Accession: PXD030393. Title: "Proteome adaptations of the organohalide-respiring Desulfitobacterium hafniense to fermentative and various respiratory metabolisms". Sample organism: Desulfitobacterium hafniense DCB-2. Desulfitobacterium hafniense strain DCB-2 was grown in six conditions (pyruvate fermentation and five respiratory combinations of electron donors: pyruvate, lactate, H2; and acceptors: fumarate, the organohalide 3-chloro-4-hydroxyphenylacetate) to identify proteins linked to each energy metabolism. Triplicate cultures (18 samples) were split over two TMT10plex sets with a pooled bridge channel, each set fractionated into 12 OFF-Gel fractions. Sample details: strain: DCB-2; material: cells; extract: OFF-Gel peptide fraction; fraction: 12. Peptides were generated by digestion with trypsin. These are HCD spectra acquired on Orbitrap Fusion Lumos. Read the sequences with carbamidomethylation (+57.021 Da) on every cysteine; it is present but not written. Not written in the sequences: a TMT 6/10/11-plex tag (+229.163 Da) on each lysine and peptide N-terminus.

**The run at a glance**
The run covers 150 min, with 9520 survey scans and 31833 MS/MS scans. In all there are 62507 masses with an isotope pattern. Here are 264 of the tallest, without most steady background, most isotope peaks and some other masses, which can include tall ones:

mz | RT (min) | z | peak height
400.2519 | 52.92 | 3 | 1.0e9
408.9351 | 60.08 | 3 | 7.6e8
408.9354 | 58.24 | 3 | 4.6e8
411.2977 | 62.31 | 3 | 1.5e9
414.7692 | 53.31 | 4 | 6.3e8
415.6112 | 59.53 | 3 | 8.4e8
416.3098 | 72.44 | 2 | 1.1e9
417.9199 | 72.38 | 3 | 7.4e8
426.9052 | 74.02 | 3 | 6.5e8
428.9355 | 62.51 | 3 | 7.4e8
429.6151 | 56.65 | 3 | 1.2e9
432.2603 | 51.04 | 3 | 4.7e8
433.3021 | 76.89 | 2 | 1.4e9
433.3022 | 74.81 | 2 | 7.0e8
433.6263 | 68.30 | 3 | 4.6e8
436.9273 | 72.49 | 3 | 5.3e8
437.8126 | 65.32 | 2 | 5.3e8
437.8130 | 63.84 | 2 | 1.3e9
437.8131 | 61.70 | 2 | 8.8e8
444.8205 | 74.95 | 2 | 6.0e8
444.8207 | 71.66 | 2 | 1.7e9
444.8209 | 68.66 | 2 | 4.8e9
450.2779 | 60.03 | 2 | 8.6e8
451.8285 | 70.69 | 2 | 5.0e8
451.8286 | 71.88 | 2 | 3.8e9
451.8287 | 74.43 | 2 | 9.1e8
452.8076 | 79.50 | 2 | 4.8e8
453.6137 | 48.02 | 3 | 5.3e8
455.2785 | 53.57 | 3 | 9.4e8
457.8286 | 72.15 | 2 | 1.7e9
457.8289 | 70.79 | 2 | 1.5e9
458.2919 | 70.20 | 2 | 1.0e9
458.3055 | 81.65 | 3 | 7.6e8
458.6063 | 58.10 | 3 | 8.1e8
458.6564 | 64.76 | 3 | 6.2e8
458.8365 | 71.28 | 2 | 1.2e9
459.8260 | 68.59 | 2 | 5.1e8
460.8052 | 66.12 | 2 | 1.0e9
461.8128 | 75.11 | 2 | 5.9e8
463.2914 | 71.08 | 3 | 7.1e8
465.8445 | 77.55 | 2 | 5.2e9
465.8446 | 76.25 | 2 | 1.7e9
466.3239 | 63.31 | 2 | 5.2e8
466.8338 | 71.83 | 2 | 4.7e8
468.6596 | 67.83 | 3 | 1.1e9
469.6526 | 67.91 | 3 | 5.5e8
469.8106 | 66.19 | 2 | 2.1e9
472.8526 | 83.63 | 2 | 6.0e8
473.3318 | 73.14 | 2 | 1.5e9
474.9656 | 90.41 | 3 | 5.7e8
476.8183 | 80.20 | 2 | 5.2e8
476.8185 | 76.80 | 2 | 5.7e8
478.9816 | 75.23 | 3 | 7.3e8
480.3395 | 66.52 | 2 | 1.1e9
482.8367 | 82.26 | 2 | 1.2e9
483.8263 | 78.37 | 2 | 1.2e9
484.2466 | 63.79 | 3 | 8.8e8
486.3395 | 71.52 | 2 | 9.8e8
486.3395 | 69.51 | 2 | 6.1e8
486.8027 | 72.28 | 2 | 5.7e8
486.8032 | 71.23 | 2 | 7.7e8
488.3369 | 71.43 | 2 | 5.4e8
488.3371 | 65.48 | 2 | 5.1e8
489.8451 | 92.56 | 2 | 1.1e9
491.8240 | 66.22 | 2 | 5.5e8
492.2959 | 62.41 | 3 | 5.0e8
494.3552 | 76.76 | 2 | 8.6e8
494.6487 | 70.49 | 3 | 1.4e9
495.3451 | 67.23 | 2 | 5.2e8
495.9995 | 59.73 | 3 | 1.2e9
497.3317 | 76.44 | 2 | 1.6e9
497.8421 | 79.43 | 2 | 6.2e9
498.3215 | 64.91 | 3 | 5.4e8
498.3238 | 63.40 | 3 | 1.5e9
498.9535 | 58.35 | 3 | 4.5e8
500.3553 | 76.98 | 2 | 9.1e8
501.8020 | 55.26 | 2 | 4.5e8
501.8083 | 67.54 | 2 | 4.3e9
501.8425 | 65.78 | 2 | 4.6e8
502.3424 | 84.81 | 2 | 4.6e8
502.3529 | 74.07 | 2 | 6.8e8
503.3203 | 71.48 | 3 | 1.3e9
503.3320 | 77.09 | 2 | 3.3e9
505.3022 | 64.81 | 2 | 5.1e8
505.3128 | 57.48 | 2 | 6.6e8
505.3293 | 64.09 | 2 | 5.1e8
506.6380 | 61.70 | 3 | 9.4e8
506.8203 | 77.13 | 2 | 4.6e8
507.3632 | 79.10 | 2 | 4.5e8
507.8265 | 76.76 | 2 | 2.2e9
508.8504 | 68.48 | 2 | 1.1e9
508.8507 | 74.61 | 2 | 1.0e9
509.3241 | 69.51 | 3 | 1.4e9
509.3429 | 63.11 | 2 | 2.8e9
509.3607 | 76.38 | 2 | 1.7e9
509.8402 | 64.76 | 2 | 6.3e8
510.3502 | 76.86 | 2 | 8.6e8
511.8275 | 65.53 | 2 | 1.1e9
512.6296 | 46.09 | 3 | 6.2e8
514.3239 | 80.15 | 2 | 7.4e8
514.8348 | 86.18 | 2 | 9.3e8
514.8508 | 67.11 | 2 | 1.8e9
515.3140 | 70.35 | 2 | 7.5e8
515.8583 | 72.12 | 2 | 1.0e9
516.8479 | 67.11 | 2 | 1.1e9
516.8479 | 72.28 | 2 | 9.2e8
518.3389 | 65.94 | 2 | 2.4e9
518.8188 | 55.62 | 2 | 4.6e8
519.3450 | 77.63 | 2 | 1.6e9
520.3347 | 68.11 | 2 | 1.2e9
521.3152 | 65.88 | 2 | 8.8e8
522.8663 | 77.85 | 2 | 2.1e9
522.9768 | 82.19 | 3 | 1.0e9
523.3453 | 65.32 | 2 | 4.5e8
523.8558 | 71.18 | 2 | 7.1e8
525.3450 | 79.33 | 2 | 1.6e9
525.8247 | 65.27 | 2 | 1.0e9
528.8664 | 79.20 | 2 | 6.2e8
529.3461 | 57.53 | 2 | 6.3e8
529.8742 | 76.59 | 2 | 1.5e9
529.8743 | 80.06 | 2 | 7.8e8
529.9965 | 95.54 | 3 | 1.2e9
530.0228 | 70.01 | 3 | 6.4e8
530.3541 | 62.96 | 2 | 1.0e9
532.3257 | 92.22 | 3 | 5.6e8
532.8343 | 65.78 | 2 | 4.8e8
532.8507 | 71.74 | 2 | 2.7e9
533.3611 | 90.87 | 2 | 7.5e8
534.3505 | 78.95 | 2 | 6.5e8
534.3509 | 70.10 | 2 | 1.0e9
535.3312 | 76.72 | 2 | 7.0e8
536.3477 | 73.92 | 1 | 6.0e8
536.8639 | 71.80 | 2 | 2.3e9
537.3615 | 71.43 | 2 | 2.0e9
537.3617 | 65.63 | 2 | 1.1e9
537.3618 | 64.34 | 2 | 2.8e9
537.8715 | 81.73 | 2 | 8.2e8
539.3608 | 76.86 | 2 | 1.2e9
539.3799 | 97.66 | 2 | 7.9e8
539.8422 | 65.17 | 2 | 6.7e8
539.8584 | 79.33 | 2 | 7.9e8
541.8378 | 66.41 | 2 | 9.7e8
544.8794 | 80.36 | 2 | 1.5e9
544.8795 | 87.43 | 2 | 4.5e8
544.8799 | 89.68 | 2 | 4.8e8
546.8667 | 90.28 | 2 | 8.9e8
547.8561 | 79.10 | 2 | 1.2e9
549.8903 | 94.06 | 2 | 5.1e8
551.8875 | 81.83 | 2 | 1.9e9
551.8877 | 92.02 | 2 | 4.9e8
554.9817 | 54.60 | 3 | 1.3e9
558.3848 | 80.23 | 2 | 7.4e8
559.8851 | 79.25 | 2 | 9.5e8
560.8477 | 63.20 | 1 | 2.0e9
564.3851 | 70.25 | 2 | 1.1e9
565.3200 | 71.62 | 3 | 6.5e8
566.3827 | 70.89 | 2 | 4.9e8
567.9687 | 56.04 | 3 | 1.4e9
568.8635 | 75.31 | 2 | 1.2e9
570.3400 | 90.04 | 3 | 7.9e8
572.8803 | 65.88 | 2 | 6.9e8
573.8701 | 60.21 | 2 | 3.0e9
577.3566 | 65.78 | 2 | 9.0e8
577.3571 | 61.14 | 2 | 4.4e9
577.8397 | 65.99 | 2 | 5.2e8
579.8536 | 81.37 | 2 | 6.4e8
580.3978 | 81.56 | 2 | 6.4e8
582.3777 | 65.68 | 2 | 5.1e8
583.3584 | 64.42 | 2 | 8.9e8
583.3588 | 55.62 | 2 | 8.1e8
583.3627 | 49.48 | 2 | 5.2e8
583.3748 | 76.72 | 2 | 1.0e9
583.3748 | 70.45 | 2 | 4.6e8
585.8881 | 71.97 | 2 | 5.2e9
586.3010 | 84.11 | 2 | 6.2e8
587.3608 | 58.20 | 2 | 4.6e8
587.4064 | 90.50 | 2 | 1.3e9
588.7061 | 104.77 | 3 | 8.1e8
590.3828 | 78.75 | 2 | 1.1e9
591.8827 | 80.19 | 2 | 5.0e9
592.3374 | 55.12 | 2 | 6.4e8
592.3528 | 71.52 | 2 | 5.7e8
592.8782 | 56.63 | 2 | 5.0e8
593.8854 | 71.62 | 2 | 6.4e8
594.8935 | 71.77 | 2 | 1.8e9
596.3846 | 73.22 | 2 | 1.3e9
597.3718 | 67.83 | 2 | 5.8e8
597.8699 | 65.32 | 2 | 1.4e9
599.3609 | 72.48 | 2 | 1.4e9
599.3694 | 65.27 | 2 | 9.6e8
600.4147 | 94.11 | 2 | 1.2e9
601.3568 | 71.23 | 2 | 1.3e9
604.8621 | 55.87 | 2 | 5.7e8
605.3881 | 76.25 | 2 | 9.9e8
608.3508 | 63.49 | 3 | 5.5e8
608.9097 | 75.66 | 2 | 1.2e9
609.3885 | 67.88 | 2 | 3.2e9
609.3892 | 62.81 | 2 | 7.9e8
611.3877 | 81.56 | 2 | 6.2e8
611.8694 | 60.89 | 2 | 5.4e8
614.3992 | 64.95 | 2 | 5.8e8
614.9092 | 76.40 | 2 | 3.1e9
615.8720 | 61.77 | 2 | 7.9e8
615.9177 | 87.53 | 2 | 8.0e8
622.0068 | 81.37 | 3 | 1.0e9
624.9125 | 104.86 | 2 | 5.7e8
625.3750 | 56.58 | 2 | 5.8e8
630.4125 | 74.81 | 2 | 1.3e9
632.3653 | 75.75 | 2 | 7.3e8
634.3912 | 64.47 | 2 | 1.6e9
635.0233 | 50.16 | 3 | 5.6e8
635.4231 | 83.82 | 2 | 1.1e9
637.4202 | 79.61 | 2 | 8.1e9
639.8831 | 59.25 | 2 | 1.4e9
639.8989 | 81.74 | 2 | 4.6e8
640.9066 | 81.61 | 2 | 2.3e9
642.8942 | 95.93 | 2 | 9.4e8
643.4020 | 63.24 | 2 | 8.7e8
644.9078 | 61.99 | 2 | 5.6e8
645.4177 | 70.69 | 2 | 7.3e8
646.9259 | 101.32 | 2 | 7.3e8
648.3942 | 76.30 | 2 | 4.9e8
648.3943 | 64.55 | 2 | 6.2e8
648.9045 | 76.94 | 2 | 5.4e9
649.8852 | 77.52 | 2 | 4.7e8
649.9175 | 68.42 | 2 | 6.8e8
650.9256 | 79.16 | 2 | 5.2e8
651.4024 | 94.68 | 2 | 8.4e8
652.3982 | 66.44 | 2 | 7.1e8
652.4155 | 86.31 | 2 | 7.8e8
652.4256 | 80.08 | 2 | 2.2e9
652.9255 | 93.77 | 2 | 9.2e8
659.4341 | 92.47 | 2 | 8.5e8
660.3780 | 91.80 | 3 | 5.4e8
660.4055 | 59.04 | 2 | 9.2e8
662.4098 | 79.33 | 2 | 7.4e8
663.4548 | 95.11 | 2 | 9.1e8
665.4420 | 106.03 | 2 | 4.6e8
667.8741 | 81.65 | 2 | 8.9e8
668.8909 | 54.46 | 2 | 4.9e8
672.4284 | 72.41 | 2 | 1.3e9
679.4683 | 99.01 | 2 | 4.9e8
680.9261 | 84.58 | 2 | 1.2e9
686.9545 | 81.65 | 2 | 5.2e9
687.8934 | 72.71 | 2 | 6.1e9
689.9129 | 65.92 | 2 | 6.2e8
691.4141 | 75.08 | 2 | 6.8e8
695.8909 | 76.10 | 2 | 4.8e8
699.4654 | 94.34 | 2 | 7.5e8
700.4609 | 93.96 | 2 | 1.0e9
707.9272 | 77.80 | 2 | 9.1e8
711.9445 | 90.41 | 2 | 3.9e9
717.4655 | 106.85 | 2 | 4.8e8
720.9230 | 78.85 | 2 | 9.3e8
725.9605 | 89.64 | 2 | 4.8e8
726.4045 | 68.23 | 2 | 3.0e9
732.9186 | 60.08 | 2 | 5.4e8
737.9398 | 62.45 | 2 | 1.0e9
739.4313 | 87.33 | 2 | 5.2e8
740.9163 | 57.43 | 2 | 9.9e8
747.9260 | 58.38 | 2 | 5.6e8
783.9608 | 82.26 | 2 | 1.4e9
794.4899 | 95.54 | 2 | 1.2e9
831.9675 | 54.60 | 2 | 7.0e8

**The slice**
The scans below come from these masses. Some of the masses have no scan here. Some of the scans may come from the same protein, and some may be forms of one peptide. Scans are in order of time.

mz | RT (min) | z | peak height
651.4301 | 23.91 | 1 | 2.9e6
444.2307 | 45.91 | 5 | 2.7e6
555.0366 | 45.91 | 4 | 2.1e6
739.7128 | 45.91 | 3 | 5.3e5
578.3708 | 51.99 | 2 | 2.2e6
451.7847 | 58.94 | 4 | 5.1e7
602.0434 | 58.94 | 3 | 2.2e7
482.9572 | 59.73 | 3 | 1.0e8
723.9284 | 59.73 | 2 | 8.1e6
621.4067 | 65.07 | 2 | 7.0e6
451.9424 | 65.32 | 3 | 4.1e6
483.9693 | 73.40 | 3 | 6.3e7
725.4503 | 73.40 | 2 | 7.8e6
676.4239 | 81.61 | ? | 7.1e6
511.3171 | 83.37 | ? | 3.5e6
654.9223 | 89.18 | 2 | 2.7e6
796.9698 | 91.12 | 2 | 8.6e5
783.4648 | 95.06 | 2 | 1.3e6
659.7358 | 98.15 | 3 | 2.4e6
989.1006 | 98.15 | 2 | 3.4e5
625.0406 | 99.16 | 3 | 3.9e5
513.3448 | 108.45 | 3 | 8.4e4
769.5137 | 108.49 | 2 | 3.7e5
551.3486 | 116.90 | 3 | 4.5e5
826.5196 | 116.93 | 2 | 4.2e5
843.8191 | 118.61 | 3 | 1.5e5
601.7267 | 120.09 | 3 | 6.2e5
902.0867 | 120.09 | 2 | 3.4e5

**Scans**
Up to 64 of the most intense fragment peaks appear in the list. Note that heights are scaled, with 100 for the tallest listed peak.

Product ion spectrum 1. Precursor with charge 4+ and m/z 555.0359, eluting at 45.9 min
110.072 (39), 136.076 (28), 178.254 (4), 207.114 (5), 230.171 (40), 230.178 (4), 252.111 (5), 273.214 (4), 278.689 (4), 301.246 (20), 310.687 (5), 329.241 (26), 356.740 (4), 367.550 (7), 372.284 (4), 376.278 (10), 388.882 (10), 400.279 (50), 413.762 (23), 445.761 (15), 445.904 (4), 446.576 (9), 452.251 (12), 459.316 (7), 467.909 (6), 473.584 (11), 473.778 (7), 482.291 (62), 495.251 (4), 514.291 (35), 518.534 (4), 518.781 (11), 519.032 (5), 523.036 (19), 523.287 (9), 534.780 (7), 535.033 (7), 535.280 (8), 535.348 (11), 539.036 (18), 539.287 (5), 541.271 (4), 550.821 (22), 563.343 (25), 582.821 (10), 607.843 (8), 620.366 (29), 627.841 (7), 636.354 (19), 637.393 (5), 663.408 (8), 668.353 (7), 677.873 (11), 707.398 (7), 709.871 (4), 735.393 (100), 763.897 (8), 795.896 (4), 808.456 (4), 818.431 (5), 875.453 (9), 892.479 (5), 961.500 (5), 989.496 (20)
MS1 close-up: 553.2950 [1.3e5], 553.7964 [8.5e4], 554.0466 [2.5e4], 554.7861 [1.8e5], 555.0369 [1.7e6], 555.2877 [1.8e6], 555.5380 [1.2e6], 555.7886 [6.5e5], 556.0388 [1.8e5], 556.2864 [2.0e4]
Plausible peptides:
- VAYGDM[Oxidation]GNHHNRPM[Oxidation]K - near certain
Source protein: Carbon monoxide dehydrogenase (Dhaf_0882, B8FX59)
Peak annotations: 735.393 b5 | 482.291 y6-CH4SO++ | 400.279 b2 | 230.171 cleaved tag | 110.072 imm. H | 514.291 y6++ | 620.366 b4 | 136.076 imm. Y | 329.241 b1 | 563.343 b3 | 413.762 y5-CH4SO++ | 550.821 y7-CH4SO++ | 989.496 b8-CH4SO | 301.246 a1 | 636.354 y9-CH4SO++ | 539.036 precursor-CH4SO++++ | 445.761 y5++ | 535.348 a3 | 376.278 y1 | 388.882 y7+++ | 582.821 y7++ | 875.453 b7-CH4SO | 668.353 y9++ | 459.316 y2-CH4SO | 707.398 a5 | 252.111 internal-NH | 310.687 y3++ | 818.431 b6-CH4SO | 539.287 precursor-CH4SO++++ isotope | 372.284 a2 | 278.689 y3-CH4SO++ | 445.904 y9+++

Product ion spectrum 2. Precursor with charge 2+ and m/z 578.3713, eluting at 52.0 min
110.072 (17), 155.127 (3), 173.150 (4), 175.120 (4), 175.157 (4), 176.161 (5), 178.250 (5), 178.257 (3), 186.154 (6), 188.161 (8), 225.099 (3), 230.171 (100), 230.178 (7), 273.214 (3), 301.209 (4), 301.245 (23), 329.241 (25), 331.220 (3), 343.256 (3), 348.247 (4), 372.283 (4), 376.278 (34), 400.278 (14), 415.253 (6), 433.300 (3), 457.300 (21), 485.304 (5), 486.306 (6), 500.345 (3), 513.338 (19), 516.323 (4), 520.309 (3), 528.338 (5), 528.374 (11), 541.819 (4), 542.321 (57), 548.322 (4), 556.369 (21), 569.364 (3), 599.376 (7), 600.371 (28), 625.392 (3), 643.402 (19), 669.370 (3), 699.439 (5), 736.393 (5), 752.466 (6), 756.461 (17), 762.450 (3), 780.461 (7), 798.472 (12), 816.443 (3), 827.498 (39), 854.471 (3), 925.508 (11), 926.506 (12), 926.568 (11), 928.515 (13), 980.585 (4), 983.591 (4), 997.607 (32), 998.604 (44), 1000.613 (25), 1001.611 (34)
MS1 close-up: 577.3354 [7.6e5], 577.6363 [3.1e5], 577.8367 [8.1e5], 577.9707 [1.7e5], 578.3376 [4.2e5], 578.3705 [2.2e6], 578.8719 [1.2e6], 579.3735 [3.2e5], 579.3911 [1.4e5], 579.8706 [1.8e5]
Plausible peptides:
- VAGVSHK - near certain
Source protein: Transcriptional regulator, GntR family (Dhaf_0088, B8FY52)
Peak annotations: 230.171 cleaved tag | 827.498 y6 | 376.278 y1 | 600.371 y3 | 329.241 b1 | 301.245 a1 | 556.369 b4 | 457.300 b3 | 513.338 y2 | 643.402 b5 | 756.461 y5 | 110.072 imm. H | 400.278 b2 | 528.374 a4 | 780.461 b6 | 752.466 a6 | 699.439 y4 | 372.283 a2 | 569.364 precursor-H2O++ | 762.450 b6-H2O | 625.392 b5-H2O

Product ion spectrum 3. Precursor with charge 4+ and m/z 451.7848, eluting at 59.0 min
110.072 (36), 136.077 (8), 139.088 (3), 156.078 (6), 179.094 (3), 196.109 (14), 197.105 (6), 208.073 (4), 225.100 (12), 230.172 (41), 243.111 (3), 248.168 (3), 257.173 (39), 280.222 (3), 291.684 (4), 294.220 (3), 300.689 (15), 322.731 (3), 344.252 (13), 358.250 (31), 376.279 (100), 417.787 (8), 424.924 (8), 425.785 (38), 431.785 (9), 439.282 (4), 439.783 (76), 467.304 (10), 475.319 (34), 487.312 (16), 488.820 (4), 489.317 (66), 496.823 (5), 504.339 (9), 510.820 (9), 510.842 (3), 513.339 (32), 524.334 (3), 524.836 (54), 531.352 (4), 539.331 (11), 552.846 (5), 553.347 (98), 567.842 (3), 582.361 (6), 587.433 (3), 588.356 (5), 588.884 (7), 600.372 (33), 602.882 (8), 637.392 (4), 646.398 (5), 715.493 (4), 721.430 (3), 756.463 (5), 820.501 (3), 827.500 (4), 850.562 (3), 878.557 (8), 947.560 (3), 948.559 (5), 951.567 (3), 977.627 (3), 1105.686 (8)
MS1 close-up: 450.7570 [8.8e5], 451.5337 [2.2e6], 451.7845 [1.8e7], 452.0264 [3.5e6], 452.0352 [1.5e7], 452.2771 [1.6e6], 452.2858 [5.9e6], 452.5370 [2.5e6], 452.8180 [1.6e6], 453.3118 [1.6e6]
Against scan 2, this peptide measures about 648.38 Da heavier. Recurring here: scan 2's y1, y2, y3, y5 and y6. Moved by the same mass: scan 2's b1 to 977.627 (b5 here), b3 to 1105.686 (b7 here).
Plausible peptides:
- KGAYVAGVSHK - near certain
Source protein: Transcriptional regulator, GntR family (Dhaf_0088, B8FY52)
Peak annotations: 376.279 y1 | 553.347 b7++ | 439.783 b4++ | 489.317 b5++ | 524.836 b6++ | 230.172 cleaved tag | 257.173 y2++ | 110.072 imm. H | 600.372 y3 | 513.339 y2 | 358.250 b3++ | 300.689 y3++ | 225.100 internal-SH | 602.882 b8++ | 878.557 b4 | 1105.686 b7 | 136.077 imm. Y | 582.361 y3-H2O | 197.105 internal-SH-CO | 756.463 y5 | 646.398 b9++ | 827.500 y6 | 715.493 b3 | 637.392 b9-H2O++ | 291.684 y3-H2O++ | 850.562 a4 | 294.220 b1++ | 977.627 b5 | 587.433 b1 | 322.731 b2++

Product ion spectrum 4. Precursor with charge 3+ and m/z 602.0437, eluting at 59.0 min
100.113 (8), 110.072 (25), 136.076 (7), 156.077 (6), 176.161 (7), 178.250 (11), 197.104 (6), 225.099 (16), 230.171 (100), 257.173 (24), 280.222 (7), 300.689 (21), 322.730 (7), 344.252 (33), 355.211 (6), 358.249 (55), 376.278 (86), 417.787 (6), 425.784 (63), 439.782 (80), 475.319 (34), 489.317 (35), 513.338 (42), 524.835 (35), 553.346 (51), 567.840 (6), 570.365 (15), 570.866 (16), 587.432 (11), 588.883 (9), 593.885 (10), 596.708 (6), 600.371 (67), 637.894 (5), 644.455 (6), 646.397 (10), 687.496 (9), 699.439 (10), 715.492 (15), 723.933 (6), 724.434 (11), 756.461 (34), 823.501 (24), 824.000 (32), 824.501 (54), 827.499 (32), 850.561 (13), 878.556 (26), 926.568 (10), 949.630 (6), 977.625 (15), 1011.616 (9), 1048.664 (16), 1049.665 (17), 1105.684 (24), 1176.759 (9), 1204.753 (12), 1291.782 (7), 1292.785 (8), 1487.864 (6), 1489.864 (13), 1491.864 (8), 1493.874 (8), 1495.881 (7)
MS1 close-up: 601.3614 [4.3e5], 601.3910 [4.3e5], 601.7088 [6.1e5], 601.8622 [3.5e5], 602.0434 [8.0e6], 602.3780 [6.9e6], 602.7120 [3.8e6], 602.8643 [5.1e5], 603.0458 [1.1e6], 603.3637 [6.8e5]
The same neutral mass as scan 3, in a different charge state and at about the same time. Shared peaks include that scan's b9++, y1, y2, y2++, y3, y3++, y5 and y6.
Plausible peptides:
- KGAYVAGVSHK - near certain
Source protein: Transcriptional regulator, GntR family (Dhaf_0088, B8FY52)
Peak annotations: 230.171 cleaved tag | 376.278 y1 | 439.782 b4++ | 600.371 y3 | 358.249 b3++ | 553.346 b7++ | 513.338 y2 | 524.835 b6++ | 489.317 b5++ | 756.461 y5 | 827.499 y6 | 878.556 b4 | 110.072 imm. H | 1105.684 b7 | 257.173 y2++ | 300.689 y3++ | 1049.665 b6 isotope | 1048.664 b6 | 225.099 internal-SH | 715.492 b3 | 977.625 b5 | 850.561 a4 | 1204.753 b8 | 587.432 b1 | 926.568 y7 | 646.397 b9++ | 699.439 y4 | 1176.759 a8 | 687.496 a3 | 1292.785 b9 isotope | 322.730 b2++ | 136.076 imm. Y | 1291.782 b9 | 644.455 b2 | 197.104 internal-SH-CO | 949.630 a5

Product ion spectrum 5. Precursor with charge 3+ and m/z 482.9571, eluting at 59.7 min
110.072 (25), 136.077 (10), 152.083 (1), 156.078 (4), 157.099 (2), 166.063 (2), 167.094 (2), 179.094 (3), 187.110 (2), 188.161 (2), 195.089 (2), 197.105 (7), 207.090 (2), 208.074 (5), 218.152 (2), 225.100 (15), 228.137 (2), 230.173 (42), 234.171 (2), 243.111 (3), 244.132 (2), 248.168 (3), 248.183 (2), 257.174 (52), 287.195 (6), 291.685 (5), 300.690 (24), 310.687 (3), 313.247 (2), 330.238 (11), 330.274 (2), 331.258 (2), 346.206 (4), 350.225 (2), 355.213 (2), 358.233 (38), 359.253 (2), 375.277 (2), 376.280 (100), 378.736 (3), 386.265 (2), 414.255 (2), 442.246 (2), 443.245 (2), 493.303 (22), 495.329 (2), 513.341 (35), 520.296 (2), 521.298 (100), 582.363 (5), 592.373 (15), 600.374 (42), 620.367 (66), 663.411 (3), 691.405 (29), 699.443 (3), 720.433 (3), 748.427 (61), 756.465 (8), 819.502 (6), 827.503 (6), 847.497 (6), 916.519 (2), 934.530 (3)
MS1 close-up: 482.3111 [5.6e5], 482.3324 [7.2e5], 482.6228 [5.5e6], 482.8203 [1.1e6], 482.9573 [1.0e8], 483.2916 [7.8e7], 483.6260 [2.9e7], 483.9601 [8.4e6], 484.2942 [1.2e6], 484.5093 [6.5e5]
Compared with scan 2, this peptide measures about 291.12 Da heavier. Recurring here: scan 2's y1, y2, y3, y4, y5 and y6. Moved by the same mass: scan 2's b1 to 620.367 (b4 here), b2 to 691.405 (b5 here), b3 to 748.427 (b6 here), b4 to 847.497 (b7 here), b5 to 934.530 (b8 here).
Plausible peptides:
- GAYVAGVSHK - near certain
Source protein: Transcriptional regulator, GntR family (Dhaf_0088, B8FY52)
Peak annotations: 521.298 b3 | 376.280 y1 | 620.367 b4 | 748.427 b6 | 257.174 y2++ | 600.374 y3 | 230.173 cleaved tag | 358.233 b2 | 513.341 y2 | 691.405 b5 | 110.072 imm. H | 300.690 y3++ | 493.303 a3 | 225.100 internal-SH | 592.373 a4 | 330.238 a2 | 136.077 imm. Y | 756.465 y5 | 197.105 internal-SH-CO | 287.195 b1 | 847.497 b7 | 827.503 y6 | 819.502 a7 | 291.685 y3-H2O++ | 582.363 y3-H2O | 934.530 b8 | 663.411 a5 | 720.433 a6 | 378.736 y5++ | 699.443 y4 | 207.090 internal-SH-H2O | 244.132 internal-GVS | 359.253 y1-NH3 | 228.137 internal-VAG | 916.519 b8-H2O | 414.255 y6++ | 495.329 y2-H2O | 187.110 internal-VS | 157.099 internal-GV | 350.225 y4++

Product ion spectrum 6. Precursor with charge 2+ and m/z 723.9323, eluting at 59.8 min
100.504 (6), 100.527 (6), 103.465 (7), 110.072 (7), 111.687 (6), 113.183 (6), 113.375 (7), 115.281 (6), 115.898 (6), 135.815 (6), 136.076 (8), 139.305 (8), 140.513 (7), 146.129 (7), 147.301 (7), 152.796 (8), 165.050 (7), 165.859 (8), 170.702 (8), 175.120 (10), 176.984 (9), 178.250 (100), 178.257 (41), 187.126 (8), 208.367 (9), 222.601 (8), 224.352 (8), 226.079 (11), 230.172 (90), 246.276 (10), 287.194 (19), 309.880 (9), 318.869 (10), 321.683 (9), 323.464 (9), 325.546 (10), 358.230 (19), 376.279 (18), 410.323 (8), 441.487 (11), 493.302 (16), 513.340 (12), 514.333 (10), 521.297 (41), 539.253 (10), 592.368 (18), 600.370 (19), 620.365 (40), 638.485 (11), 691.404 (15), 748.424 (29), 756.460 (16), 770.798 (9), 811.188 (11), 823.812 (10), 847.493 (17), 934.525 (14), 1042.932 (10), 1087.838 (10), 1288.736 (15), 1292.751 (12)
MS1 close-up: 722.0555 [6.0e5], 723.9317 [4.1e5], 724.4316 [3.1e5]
Same neutral mass as scan 5, at another charge and at about the same time. Recurring here: scan 5's b5, b6, b7, b8, y1, y2, y3 and y5.
Plausible peptides:
- GAYVAGVSHK - near certain
Source protein: Transcriptional regulator, GntR family (Dhaf_0088, B8FY52)
Peak annotations: 230.172 cleaved tag | 521.297 b3 | 620.365 b4 | 748.424 b6 | 358.230 b2 | 287.194 b1 | 600.370 y3 | 592.368 a4 | 376.279 y1 | 847.493 b7 | 756.460 y5 | 493.302 a3 | 691.404 b5 | 934.525 b8 | 513.340 y2 | 136.076 imm. Y | 110.072 imm. H

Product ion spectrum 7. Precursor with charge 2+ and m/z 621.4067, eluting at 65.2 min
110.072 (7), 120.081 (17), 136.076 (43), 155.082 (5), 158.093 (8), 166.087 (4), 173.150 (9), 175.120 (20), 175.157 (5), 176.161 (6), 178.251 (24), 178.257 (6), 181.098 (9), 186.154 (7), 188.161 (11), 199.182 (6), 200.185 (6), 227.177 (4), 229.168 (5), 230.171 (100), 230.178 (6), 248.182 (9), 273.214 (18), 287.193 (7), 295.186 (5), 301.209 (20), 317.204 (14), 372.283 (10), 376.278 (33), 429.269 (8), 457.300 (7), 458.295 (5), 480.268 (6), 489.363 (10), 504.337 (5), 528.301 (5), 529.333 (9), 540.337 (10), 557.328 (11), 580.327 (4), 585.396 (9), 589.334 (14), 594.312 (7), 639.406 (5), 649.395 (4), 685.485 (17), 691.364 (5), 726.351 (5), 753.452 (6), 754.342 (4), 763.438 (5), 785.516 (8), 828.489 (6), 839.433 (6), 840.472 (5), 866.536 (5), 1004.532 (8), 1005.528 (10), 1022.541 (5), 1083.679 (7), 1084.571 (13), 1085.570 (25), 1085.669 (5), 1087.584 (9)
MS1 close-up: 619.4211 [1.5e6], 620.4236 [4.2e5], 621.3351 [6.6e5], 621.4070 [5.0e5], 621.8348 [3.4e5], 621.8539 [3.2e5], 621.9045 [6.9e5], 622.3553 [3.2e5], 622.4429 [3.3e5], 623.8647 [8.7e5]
Plausible peptides:
- AQQPVLK - very likely
Source protein: O-antigen ligase-related domain-containing protein (Dhaf_4494, B8FWJ7)
Peak annotations: 230.171 cleaved tag | 376.278 y1 | 301.209 b1 | 273.214 a1 | 685.485 y4 | 557.328 b3 | 489.363 y2 | 529.333 a3 | 429.269 b2 | 753.452 b5 | 866.536 b6

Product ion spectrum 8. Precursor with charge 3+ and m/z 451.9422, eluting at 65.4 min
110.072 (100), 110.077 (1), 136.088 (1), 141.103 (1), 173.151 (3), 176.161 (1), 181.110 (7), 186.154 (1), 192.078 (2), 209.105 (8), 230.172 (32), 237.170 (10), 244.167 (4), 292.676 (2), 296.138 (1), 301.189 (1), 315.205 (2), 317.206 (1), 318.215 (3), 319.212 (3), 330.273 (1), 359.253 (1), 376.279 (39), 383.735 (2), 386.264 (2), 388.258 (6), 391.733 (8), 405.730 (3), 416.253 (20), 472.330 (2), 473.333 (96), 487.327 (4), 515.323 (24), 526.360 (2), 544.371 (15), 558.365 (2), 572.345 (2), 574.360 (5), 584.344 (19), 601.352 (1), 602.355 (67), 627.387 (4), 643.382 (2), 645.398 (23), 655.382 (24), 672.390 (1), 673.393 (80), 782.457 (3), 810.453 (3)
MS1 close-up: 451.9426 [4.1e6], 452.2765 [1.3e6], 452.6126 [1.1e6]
Plausible peptides:
- WVSAHAPK - near certain
Source protein: Carbon monoxide dehydrogenase (Dhaf_0882, B8FX59)
Peak annotations: 110.072 imm. H | 473.333 y2 | 673.393 b4 | 602.355 b3 | 376.279 y1 | 230.172 cleaved tag | 515.323 b2 | 655.382 b4-H2O | 645.398 a4 | 416.253 b1 | 584.344 b3-H2O | 544.371 y3 | 237.170 y2++ | 209.105 internal-AH | 181.110 internal-AH-CO | 388.258 a1 | 574.360 a3 | 487.327 a2 | 405.730 b5++ | 810.453 b5 | 782.457 a5 | 526.360 y3-H2O | 296.138 internal-SAH | 359.253 y1-NH3

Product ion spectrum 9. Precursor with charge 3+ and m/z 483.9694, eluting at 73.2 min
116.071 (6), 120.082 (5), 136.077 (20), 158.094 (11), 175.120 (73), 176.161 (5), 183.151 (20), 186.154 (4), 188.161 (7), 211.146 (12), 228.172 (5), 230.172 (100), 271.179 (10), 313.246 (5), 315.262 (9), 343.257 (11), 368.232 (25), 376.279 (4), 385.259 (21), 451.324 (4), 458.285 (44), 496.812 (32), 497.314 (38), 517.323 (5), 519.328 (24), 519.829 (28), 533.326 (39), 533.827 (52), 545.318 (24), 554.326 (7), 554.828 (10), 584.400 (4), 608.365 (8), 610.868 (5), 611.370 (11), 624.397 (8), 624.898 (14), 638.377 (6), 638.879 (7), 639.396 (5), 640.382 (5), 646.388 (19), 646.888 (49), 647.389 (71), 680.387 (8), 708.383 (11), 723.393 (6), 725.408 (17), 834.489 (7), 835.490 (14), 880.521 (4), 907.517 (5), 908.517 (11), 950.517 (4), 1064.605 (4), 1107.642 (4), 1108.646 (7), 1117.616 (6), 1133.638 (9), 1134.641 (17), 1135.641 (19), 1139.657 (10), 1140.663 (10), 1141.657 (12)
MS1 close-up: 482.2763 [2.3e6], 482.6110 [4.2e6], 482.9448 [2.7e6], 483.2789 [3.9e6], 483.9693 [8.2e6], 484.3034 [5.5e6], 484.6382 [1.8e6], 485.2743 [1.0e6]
Plausible peptides:
- LDSYKPLR - near certain
Source protein: Transcriptional regulator, GntR family (Dhaf_0088, B8FY52)
Peak annotations: 230.172 cleaved tag | 175.120 y1 | 533.827 b5++ isotope | 458.285 b2 | 533.326 b5++ | 497.314 y6++ isotope | 496.812 y6++ | 368.232 y3-NH3 | 545.318 b3 | 385.259 y3 | 136.077 imm. Y | 158.094 y1-NH3 | 343.257 b1 | 708.383 b4 | 271.179 y2-NH3 | 315.262 a1 | 608.365 internal-SYK | 680.387 a4 | 554.326 y7++ | 723.393 internal-DSYK | 517.323 a3 | 1107.642 y7

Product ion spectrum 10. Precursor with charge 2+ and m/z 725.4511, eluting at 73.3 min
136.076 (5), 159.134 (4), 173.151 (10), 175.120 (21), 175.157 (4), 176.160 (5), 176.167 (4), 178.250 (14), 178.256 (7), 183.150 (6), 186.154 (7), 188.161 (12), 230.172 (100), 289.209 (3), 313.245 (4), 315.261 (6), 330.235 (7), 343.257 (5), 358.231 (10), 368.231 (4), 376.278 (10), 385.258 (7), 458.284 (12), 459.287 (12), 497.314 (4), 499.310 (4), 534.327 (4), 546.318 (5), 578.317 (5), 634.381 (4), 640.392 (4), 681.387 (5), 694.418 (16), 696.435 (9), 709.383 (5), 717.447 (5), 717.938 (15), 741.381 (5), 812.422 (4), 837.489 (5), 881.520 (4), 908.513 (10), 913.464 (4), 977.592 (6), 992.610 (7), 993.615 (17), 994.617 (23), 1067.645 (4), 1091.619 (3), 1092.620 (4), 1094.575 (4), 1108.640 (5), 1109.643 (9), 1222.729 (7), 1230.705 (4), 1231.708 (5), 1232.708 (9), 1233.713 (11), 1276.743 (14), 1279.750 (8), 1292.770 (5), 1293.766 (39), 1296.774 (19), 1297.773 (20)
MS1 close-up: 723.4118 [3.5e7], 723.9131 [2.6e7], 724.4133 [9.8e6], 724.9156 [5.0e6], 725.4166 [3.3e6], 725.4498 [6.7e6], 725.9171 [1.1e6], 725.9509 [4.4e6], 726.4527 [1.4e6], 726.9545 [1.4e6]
The same neutral mass as scan 9, at another charge and at about the same time. Recurring here: scan 9's b1, b2, y1 and y3.
Plausible peptides:
- LDSYKPLR - very likely
Source protein: Transcriptional regulator, GntR family (Dhaf_0088, B8FY52)
Peak annotations: 230.172 cleaved tag | 175.120 y1 | 458.284 b2 | 385.258 y3 | 992.610 y6 | 315.261 a1 | 136.076 imm. Y | 343.257 b1 | 368.231 y3-NH3

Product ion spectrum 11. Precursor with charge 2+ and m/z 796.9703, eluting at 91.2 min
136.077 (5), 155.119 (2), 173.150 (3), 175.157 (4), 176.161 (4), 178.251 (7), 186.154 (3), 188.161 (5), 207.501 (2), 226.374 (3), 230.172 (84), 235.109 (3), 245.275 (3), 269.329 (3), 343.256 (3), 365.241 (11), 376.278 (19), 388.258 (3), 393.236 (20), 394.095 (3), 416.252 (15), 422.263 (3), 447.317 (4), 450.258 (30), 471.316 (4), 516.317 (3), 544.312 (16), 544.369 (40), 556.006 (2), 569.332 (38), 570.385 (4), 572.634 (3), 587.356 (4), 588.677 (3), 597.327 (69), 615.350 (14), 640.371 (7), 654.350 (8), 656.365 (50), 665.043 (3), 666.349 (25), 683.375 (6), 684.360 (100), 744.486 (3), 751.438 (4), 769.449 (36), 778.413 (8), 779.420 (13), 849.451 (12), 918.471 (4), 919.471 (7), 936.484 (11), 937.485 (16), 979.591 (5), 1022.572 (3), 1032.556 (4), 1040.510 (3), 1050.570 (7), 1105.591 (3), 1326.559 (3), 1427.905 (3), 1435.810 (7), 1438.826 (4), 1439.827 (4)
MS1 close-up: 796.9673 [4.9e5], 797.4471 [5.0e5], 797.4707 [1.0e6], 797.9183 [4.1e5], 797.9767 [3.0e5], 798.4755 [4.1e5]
Plausible peptides:
- WQAYASIPAK - near certain
Source protein: Glycosyl transferase group 1 (Dhaf_4495, B8FWJ8)
Peak annotations: 230.172 cleaved tag | 544.369 y3 | 376.278 y1 | 544.312 b2 | 416.252 b1 | 615.350 b3 | 849.451 b5 | 936.484 b6 | 778.413 b4 | 136.077 imm. Y | 447.317 y2 | 918.471 b6-H2O | 587.356 a3 | 744.486 y5 | 388.258 a1 | 516.317 a2

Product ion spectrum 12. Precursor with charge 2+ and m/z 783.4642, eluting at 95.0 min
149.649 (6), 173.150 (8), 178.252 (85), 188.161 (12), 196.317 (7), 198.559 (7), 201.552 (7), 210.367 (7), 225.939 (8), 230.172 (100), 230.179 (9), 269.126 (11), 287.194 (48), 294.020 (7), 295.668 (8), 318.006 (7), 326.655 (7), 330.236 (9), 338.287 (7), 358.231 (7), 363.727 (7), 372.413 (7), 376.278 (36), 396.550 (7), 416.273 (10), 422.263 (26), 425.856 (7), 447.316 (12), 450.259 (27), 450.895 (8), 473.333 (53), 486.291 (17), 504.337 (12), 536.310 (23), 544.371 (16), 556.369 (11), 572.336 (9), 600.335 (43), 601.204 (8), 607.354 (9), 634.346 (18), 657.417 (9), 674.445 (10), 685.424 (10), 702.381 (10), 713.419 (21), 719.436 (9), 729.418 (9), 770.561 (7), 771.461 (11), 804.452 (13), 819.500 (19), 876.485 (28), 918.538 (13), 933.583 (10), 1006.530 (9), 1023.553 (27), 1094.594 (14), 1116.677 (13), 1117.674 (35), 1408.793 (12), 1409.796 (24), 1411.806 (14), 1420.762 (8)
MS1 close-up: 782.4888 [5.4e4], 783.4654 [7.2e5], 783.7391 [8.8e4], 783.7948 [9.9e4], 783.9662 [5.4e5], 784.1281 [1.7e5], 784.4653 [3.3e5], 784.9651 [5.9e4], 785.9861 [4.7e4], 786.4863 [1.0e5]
Plausible peptides:
- GYPSIGLICK - very likely
Source protein: Helicase (Dhaf_1963, B8FR88)
Peak annotations: 230.172 cleaved tag | 287.194 b1 | 376.278 y1 | 450.259 b2 | 422.263 a2 | 536.310 y2 | 819.500 y5 | 634.346 b4 | 804.452 b6 | 1116.677 y8 | 729.418 b5-H2O

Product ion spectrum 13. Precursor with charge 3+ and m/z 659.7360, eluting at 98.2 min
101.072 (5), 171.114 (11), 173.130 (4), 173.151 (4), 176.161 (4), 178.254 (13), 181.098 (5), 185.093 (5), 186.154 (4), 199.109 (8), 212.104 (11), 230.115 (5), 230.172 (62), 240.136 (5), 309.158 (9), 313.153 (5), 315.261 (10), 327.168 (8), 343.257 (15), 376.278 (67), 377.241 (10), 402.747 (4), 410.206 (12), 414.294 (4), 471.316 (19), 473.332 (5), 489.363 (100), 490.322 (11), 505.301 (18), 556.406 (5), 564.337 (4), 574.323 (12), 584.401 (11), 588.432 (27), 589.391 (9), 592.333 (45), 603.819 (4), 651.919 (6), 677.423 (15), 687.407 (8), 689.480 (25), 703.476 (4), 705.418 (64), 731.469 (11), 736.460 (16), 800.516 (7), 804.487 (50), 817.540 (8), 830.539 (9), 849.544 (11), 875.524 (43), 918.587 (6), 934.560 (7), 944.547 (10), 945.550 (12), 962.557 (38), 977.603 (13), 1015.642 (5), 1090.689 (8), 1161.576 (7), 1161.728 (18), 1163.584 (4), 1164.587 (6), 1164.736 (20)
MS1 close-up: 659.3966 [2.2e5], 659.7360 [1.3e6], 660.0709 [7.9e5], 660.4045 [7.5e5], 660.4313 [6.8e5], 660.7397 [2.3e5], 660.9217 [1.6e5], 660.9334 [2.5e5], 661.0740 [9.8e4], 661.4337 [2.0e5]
Plausible peptides:
- FQSIVASPTQTVIK - near certain
Source protein: DUF4179 domain-containing protein (Dhaf_3597, B8FQS7)
Peak annotations: 489.363 y2 | 376.278 y1 | 705.418 b4 | 230.172 cleaved tag | 804.487 b5 | 592.333 b3 | 875.524 b6 | 962.557 b7 | 588.432 y3 | 689.480 y4 | 505.301 b2 | 677.423 a4 | 574.323 b3-H2O | 945.550 b7-H2O isotope | 171.114 internal-VA | 212.104 internal-TQ-H2O | 944.547 b7-H2O | 377.241 b1 | 309.158 internal-PTQ-H2O | 817.540 y5 | 199.109 internal-PT | 687.407 b4-H2O | 327.168 internal-PTQ | 934.560 a7 | 800.516 y5-NH3 | 918.587 y6 | 181.098 internal-PT-H2O | 1015.642 y7 | 230.115 internal-TQ | 101.072 imm. Q | 185.093 internal-SP | 564.337 a3

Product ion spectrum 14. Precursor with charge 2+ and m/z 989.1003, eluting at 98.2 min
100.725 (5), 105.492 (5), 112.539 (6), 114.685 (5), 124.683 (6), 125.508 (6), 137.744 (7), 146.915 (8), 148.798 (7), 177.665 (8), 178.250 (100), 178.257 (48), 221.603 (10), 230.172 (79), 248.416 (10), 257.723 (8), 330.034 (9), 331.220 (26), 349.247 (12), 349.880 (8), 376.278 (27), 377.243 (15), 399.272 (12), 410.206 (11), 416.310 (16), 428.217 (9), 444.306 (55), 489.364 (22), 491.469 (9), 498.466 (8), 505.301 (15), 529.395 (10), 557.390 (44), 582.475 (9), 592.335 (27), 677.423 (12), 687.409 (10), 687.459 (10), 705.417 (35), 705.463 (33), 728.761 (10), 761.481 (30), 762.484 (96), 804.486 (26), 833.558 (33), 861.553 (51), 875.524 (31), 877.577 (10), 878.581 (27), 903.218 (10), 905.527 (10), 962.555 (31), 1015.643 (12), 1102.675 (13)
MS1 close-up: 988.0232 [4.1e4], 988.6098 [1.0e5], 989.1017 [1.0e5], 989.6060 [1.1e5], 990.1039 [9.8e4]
Same neutral mass as scan 13, at another charge and at about the same time. Shared peaks include that scan's b3, b4, b5, b6, b7, y1, y2 and y7.
Plausible peptides:
- FQSIVASPTQTVIK - near certain
Source protein: DUF4179 domain-containing protein (Dhaf_3597, B8FQS7)
Peak annotations: 230.172 cleaved tag | 705.417 b4 | 962.555 b7 | 875.524 b6 | 592.335 b3 | 376.278 y1 | 804.486 b5 | 489.364 y2 | 505.301 b2 | 377.243 b1 | 1102.675 y8 | 677.423 a4 | 1015.643 y7 | 349.247 a1 | 687.409 b4-H2O | 428.217 internal-PTQT

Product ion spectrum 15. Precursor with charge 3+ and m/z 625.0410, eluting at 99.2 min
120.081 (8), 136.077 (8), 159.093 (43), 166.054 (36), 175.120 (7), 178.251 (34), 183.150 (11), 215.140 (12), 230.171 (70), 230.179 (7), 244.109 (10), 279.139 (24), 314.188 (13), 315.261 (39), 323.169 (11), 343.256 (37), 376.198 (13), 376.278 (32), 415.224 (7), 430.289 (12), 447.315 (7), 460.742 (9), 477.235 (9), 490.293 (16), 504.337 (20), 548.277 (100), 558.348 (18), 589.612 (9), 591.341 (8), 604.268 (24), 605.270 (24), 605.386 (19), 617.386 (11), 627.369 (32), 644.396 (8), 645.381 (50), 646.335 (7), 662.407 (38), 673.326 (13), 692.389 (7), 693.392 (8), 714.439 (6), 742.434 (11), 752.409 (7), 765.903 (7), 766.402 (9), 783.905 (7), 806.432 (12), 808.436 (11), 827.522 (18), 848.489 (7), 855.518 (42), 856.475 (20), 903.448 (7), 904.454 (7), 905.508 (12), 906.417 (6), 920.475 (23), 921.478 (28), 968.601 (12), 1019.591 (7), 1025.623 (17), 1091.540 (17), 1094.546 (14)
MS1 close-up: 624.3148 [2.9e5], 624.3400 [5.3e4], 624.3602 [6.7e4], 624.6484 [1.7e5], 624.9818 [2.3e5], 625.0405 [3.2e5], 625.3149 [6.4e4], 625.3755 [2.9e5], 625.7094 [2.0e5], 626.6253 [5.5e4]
Plausible peptides:
- ISQSPILGWGTQK - near certain
Source protein: O-antigen ligase-related domain-containing protein (Dhaf_4494, B8FWJ7)
Peak annotations: 230.171 cleaved tag | 645.381 b4 | 159.093 imm. W | 855.518 b6 | 315.261 a1 | 662.407 y4 | 343.256 b1 | 376.278 y1 | 627.369 b4-H2O | 504.337 y2 | 605.386 y3 | 827.522 a6 | 558.348 b3 | 1025.623 b8 | 905.508 y6 | 430.289 b2 | 968.601 b7 | 742.434 b5 | 617.386 a4 | 644.396 y4-H2O | 848.489 y5 | 714.439 a5

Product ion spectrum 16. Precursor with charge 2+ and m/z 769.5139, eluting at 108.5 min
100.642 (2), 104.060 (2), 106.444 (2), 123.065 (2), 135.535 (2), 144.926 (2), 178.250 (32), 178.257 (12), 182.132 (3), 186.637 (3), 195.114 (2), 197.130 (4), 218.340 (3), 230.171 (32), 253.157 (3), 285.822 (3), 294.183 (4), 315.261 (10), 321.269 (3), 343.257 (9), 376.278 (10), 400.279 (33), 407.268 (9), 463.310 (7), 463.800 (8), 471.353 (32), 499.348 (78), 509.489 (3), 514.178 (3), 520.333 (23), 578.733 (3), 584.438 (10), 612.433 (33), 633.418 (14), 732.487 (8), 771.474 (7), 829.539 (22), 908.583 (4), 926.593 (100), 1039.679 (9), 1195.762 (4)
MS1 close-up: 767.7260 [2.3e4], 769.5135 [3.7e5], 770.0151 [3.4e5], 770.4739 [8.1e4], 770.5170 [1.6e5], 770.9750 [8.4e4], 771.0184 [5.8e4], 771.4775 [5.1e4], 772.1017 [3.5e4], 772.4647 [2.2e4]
Plausible peptides:
- LGVIPPVLGSK - near certain
Source protein: Carbon monoxide dehydrogenase (Dhaf_0882, B8FX59)
Peak annotations: 926.593 y7 | 499.348 b3 | 400.279 b2 | 612.433 b4 | 230.171 cleaved tag | 471.353 a3 | 520.333 y3 | 829.539 y6 | 633.418 y4 | 584.438 a4 | 315.261 a1 | 376.278 y1 | 407.268 internal-VIPP | 343.257 b1 | 1039.679 y8 | 732.487 y5 | 463.800 y7++ | 463.310 y2 | 294.183 internal-PPV | 908.583 y7-H2O | 197.130 internal-PV | 1195.762 y10 | 195.114 internal-PP

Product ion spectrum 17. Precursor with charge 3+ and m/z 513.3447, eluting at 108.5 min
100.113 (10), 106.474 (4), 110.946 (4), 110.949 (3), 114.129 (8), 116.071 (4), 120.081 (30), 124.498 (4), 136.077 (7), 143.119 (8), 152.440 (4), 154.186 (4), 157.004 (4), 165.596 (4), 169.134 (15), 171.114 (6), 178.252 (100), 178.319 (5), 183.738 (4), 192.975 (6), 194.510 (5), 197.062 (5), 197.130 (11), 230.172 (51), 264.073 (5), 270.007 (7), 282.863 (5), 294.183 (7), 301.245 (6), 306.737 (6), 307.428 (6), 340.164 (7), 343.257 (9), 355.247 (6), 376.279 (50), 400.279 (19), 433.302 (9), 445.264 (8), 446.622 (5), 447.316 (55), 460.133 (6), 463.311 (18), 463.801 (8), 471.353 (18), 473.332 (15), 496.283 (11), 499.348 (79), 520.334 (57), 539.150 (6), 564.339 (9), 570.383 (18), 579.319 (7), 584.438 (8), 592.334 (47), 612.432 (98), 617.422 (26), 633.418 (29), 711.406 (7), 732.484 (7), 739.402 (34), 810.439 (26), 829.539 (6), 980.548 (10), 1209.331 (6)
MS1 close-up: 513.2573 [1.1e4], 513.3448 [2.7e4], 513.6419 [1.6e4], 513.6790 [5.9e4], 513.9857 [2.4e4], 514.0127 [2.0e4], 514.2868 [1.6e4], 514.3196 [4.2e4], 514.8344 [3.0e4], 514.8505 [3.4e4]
Same neutral mass as scan 16, at another charge and at about the same time. The peaks in common include that scan's b4, y1, y2, y3, y4, y5, y6 and y7++.
Plausible peptides:
- LGVIPPVLGSK - near certain
Source protein: Carbon monoxide dehydrogenase (Dhaf_0882, B8FX59)
Peak annotations: 612.432 b4 | 499.348 b3 | 520.334 y3 | 230.172 cleaved tag | 376.279 y1 | 633.418 y4 | 400.279 b2 | 471.353 a3 | 463.311 y2 | 343.257 b1 | 463.801 y7++ | 584.438 a4 | 732.484 y5 | 294.183 internal-PPV | 829.539 y6

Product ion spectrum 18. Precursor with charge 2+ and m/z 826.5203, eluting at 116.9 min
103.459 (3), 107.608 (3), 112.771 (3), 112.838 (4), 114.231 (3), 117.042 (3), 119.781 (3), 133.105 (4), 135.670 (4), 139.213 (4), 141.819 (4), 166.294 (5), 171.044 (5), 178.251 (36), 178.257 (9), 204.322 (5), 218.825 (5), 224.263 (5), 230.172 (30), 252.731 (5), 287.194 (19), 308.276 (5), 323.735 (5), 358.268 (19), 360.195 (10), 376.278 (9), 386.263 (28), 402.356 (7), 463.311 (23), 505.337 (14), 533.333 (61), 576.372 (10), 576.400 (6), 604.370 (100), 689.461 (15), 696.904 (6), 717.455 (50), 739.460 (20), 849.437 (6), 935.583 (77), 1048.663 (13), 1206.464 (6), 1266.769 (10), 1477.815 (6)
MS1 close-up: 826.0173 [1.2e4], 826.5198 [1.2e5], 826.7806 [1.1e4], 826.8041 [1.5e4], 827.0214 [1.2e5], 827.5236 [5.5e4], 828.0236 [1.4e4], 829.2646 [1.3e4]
Plausible peptides:
- GVFAIPVYLSK - near certain
Source protein: Helicase (Dhaf_1963, B8FR88)
Peak annotations: 604.370 b4 | 935.583 y6 | 533.333 b3 | 717.455 b5 | 230.172 cleaved tag | 386.263 b2 | 463.311 y2 | 739.460 y4 | 358.268 a2 | 287.194 b1 | 689.461 a5 | 505.337 a3 | 1048.663 y7 | 576.372 a4 | 360.195 internal-PVY | 1266.769 y9 | 376.278 y1 | 576.400 y3

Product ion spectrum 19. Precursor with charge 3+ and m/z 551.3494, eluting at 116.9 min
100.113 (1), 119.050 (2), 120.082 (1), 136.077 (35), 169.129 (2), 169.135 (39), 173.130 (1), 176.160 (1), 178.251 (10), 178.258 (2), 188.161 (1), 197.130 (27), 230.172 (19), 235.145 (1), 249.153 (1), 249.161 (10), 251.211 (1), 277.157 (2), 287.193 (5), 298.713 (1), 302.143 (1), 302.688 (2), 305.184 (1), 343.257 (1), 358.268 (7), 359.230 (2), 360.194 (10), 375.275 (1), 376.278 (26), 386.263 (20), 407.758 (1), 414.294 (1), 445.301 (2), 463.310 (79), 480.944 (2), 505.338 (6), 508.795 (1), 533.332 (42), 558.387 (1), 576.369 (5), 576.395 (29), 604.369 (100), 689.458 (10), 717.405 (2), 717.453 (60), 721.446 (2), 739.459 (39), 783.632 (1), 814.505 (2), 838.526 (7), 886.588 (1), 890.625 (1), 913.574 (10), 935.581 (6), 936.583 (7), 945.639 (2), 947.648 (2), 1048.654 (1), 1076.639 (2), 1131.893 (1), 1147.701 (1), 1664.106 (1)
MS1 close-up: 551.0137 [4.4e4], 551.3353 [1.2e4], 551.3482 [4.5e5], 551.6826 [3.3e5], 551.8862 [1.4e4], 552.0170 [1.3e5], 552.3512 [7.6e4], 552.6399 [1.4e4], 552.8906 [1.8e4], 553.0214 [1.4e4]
Same neutral mass as scan 18, in a different charge state and at about the same time. The peaks in common include that scan's b3, b4, b5, y1, y2, y3, y4 and y6.
Plausible peptides:
- GVFAIPVYLSK - near certain
Source protein: Helicase (Dhaf_1963, B8FR88)
Peak annotations: 604.369 b4 | 463.310 y2 | 717.453 b5 | 533.332 b3 | 739.459 y4 | 169.135 internal-PV-CO | 136.077 imm. Y | 576.395 y3 | 197.130 internal-PV | 376.278 y1 | 386.263 b2 | 230.172 cleaved tag | 249.161 internal-YL-CO | 913.574 b7 | 689.458 a5 | 360.194 internal-PVY | 838.526 y5 | 358.268 a2 | 935.581 y6 | 505.338 a3 | 287.193 b1 | 576.369 a4 | 277.157 internal-YL | 814.505 b6 | 721.446 y4-H2O | 1076.639 b8 | 445.301 y2-H2O | 120.082 imm. F | 558.387 y3-H2O

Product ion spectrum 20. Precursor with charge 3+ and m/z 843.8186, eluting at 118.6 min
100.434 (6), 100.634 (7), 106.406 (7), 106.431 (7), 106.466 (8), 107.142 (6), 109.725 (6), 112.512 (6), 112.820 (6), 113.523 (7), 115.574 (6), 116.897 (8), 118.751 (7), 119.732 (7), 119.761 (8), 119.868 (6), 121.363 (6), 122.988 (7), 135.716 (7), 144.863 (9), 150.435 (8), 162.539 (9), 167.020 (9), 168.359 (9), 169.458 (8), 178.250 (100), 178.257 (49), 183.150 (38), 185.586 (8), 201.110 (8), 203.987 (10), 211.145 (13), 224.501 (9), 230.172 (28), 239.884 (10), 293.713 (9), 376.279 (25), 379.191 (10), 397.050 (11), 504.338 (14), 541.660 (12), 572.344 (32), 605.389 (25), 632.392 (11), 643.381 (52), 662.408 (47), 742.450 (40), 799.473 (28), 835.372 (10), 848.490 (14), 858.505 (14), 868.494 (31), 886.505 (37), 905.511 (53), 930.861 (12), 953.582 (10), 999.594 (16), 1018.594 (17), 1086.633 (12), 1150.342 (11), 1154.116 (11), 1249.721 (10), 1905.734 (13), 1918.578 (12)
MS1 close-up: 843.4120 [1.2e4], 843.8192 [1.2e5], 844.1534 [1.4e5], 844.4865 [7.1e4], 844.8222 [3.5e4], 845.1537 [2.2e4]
Compared with scan 15, the neutral mass is about 656.33 Da heavier. Recurring here: that scan's y1, y2, y3, y4, y5 and y6. Moved by the same mass: scan 15's b1 to 999.594 (b8 here).
Plausible peptides:
- WGVAVGSISQSPILGWGTQK - near certain
Source protein: O-antigen ligase-related domain-containing protein (Dhaf_4494, B8FWJ7)
Peak annotations: 905.511 y6 | 643.381 b4 | 662.408 y4 | 742.450 b5 | 183.150 internal-PI-CO | 886.505 b7 | 572.344 b3 | 868.494 b7-H2O | 799.473 b6 | 230.172 cleaved tag | 605.389 y3 | 376.279 y1 | 1018.594 y7 | 999.594 b8 | 504.338 y2 | 858.505 a7 | 848.490 y5 | 211.145 internal-PI

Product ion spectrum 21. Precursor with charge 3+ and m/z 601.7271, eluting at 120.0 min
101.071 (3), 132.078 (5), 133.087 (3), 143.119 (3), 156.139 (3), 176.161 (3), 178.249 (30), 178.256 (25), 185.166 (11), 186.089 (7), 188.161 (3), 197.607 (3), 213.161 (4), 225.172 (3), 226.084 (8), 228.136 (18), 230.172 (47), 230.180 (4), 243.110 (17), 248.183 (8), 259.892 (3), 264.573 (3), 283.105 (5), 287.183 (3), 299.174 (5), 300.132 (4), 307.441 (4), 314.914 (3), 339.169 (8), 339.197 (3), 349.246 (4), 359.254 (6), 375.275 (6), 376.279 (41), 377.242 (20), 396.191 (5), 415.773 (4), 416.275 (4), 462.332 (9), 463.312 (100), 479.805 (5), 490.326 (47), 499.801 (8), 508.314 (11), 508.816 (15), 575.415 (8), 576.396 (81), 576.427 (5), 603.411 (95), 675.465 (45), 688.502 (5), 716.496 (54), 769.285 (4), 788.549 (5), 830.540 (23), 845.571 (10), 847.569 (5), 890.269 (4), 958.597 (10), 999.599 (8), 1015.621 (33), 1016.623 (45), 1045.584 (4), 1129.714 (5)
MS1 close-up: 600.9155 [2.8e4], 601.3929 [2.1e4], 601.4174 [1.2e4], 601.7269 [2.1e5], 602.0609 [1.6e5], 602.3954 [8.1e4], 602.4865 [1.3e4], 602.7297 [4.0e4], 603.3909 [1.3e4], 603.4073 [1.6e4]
Plausible peptides:
- FLILNQGLVLSK - near certain
Source protein: Stage 0 sporulation protein A homolog (Dhaf_1005, B8FYH8)
Peak annotations: 463.312 y2 | 603.411 b3 | 576.396 y3 | 716.496 b4 | 490.326 b2 | 230.172 cleaved tag | 675.465 y4 | 376.279 y1 | 1015.621 b7 | 830.540 b5 | 377.242 b1 | 228.136 internal-LN | 243.110 internal-NQ | 185.166 internal-LV-CO | 958.597 b6 | 845.571 y6 | 462.332 a2 | 575.415 a3 | 186.089 internal-QG | 359.254 y1-NH3 | 688.502 a4 | 299.174 internal-QGL | 788.549 y5 | 349.246 a1 | 213.161 internal-LV | 300.132 internal-NQG | 101.071 imm. Q

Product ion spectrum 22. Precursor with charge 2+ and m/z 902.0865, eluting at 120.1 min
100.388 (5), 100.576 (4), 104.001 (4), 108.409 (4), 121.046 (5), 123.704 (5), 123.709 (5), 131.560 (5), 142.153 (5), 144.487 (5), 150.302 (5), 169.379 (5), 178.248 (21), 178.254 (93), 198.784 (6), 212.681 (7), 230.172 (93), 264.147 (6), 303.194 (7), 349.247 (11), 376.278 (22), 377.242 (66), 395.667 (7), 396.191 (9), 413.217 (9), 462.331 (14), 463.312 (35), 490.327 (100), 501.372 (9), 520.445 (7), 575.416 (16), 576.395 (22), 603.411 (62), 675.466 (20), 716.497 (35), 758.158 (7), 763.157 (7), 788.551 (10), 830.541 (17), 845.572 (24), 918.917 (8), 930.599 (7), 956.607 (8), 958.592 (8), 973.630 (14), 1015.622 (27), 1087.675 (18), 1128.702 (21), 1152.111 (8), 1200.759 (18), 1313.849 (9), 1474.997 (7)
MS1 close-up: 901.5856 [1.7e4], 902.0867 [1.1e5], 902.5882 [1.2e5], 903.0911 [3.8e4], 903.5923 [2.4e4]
The same neutral mass as scan 21, at another charge and at about the same time. Shared peaks include scan 21's b6, b7, y1, y2, y3, y4, y5 and y6.
Plausible peptides:
- FLILNQGLVLSK - near certain
Source protein: Stage 0 sporulation protein A homolog (Dhaf_1005, B8FYH8)
Peak annotations: 490.327 b2 | 230.172 cleaved tag | 377.242 b1 | 603.411 b3 | 716.497 b4 | 463.312 y2 | 1015.622 b7 | 845.572 y6 | 376.278 y1 | 576.395 y3 | 1128.702 b8 | 675.466 y4 | 1200.759 y9 | 1087.675 y8 | 830.541 b5 | 575.416 a3 | 462.331 a2 | 973.630 y7 | 349.247 a1 | 788.551 y5 | 413.217 internal-LNQG | 1313.849 y10 | 958.592 b6 | 956.607 y7-NH3 | 930.599 a6

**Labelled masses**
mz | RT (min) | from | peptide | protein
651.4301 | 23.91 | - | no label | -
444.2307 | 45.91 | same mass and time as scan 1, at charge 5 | VAYGDM[Oxidation]GNHHNRPM[Oxidation]K | Carbon monoxide dehydrogenase (B8FX59)
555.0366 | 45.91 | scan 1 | VAYGDM[Oxidation]GNHHNRPM[Oxidation]K | Carbon monoxide dehydrogenase (B8FX59)
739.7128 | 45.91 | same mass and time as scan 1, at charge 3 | VAYGDM[Oxidation]GNHHNRPM[Oxidation]K | Carbon monoxide dehydrogenase (B8FX59)
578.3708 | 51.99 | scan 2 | VAGVSHK | Transcriptional regulator, GntR family (B8FY52)
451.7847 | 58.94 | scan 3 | KGAYVAGVSHK | Transcriptional regulator, GntR family (B8FY52)
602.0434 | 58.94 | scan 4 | KGAYVAGVSHK | Transcriptional regulator, GntR family (B8FY52)
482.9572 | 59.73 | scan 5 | GAYVAGVSHK | Transcriptional regulator, GntR family (B8FY52)
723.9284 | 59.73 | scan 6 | GAYVAGVSHK | Transcriptional regulator, GntR family (B8FY52)
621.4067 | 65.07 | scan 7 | AQQPVLK | O-antigen ligase-related domain-containing protein (B8FWJ7)
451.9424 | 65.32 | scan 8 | WVSAHAPK | Carbon monoxide dehydrogenase (B8FX59)
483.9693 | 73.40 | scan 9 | LDSYKPLR | Transcriptional regulator, GntR family (B8FY52)
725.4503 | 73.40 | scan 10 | LDSYKPLR | Transcriptional regulator, GntR family (B8FY52)
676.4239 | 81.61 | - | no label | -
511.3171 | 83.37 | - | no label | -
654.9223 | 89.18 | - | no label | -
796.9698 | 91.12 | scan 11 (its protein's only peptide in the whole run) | WQAYASIPAK | Glycosyl transferase group 1 (B8FWJ8) (rests on one peptide)
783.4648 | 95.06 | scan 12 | GYPSIGLICK | Helicase (B8FR88)
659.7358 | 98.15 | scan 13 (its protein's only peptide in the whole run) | FQSIVASPTQTVIK | DUF4179 domain-containing protein (B8FQS7) (rests on one peptide)
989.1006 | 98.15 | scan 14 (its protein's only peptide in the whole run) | FQSIVASPTQTVIK | DUF4179 domain-containing protein (B8FQS7) (rests on one peptide)
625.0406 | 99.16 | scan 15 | ISQSPILGWGTQK | O-antigen ligase-related domain-containing protein (B8FWJ7)
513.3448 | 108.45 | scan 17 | LGVIPPVLGSK | Carbon monoxide dehydrogenase (B8FX59)
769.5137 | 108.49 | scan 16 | LGVIPPVLGSK | Carbon monoxide dehydrogenase (B8FX59)
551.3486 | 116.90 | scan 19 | GVFAIPVYLSK | Helicase (B8FR88)
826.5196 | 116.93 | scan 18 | GVFAIPVYLSK | Helicase (B8FR88)
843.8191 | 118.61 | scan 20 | WGVAVGSISQSPILGWGTQK | O-antigen ligase-related domain-containing protein (B8FWJ7)
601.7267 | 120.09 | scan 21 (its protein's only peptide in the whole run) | FLILNQGLVLSK | Stage 0 sporulation protein A homolog (B8FYH8) (rests on one peptide)
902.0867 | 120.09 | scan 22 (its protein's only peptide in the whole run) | FLILNQGLVLSK | Stage 0 sporulation protein A homolog (B8FYH8) (rests on one peptide)

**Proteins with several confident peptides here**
- Scans 1, 8, 16 and 17: 3 peptides of Carbon monoxide dehydrogenase (Dhaf_0882, B8FX59). These scans cover residues 146-168 and 579-589 of its 635 residues.
- Scans 2, 3, 4, 5, 6, 9 and 10: 4 peptides of Transcriptional regulator, GntR family (Dhaf_0088, B8FY52). These scans cover residues 10-17 and 74-84 of its 239 residues.
- Scans 7, 15 and 20: 3 peptides of O-antigen ligase-related domain-containing protein (Dhaf_4494, B8FWJ7). These scans cover residues 75-81 and 320-339 of its 447 residues.
- Scans 12, 18 and 19: 2 peptides of Helicase (Dhaf_1963, B8FR88). These scans cover residues 649-658 and 689-699 of its 748 residues.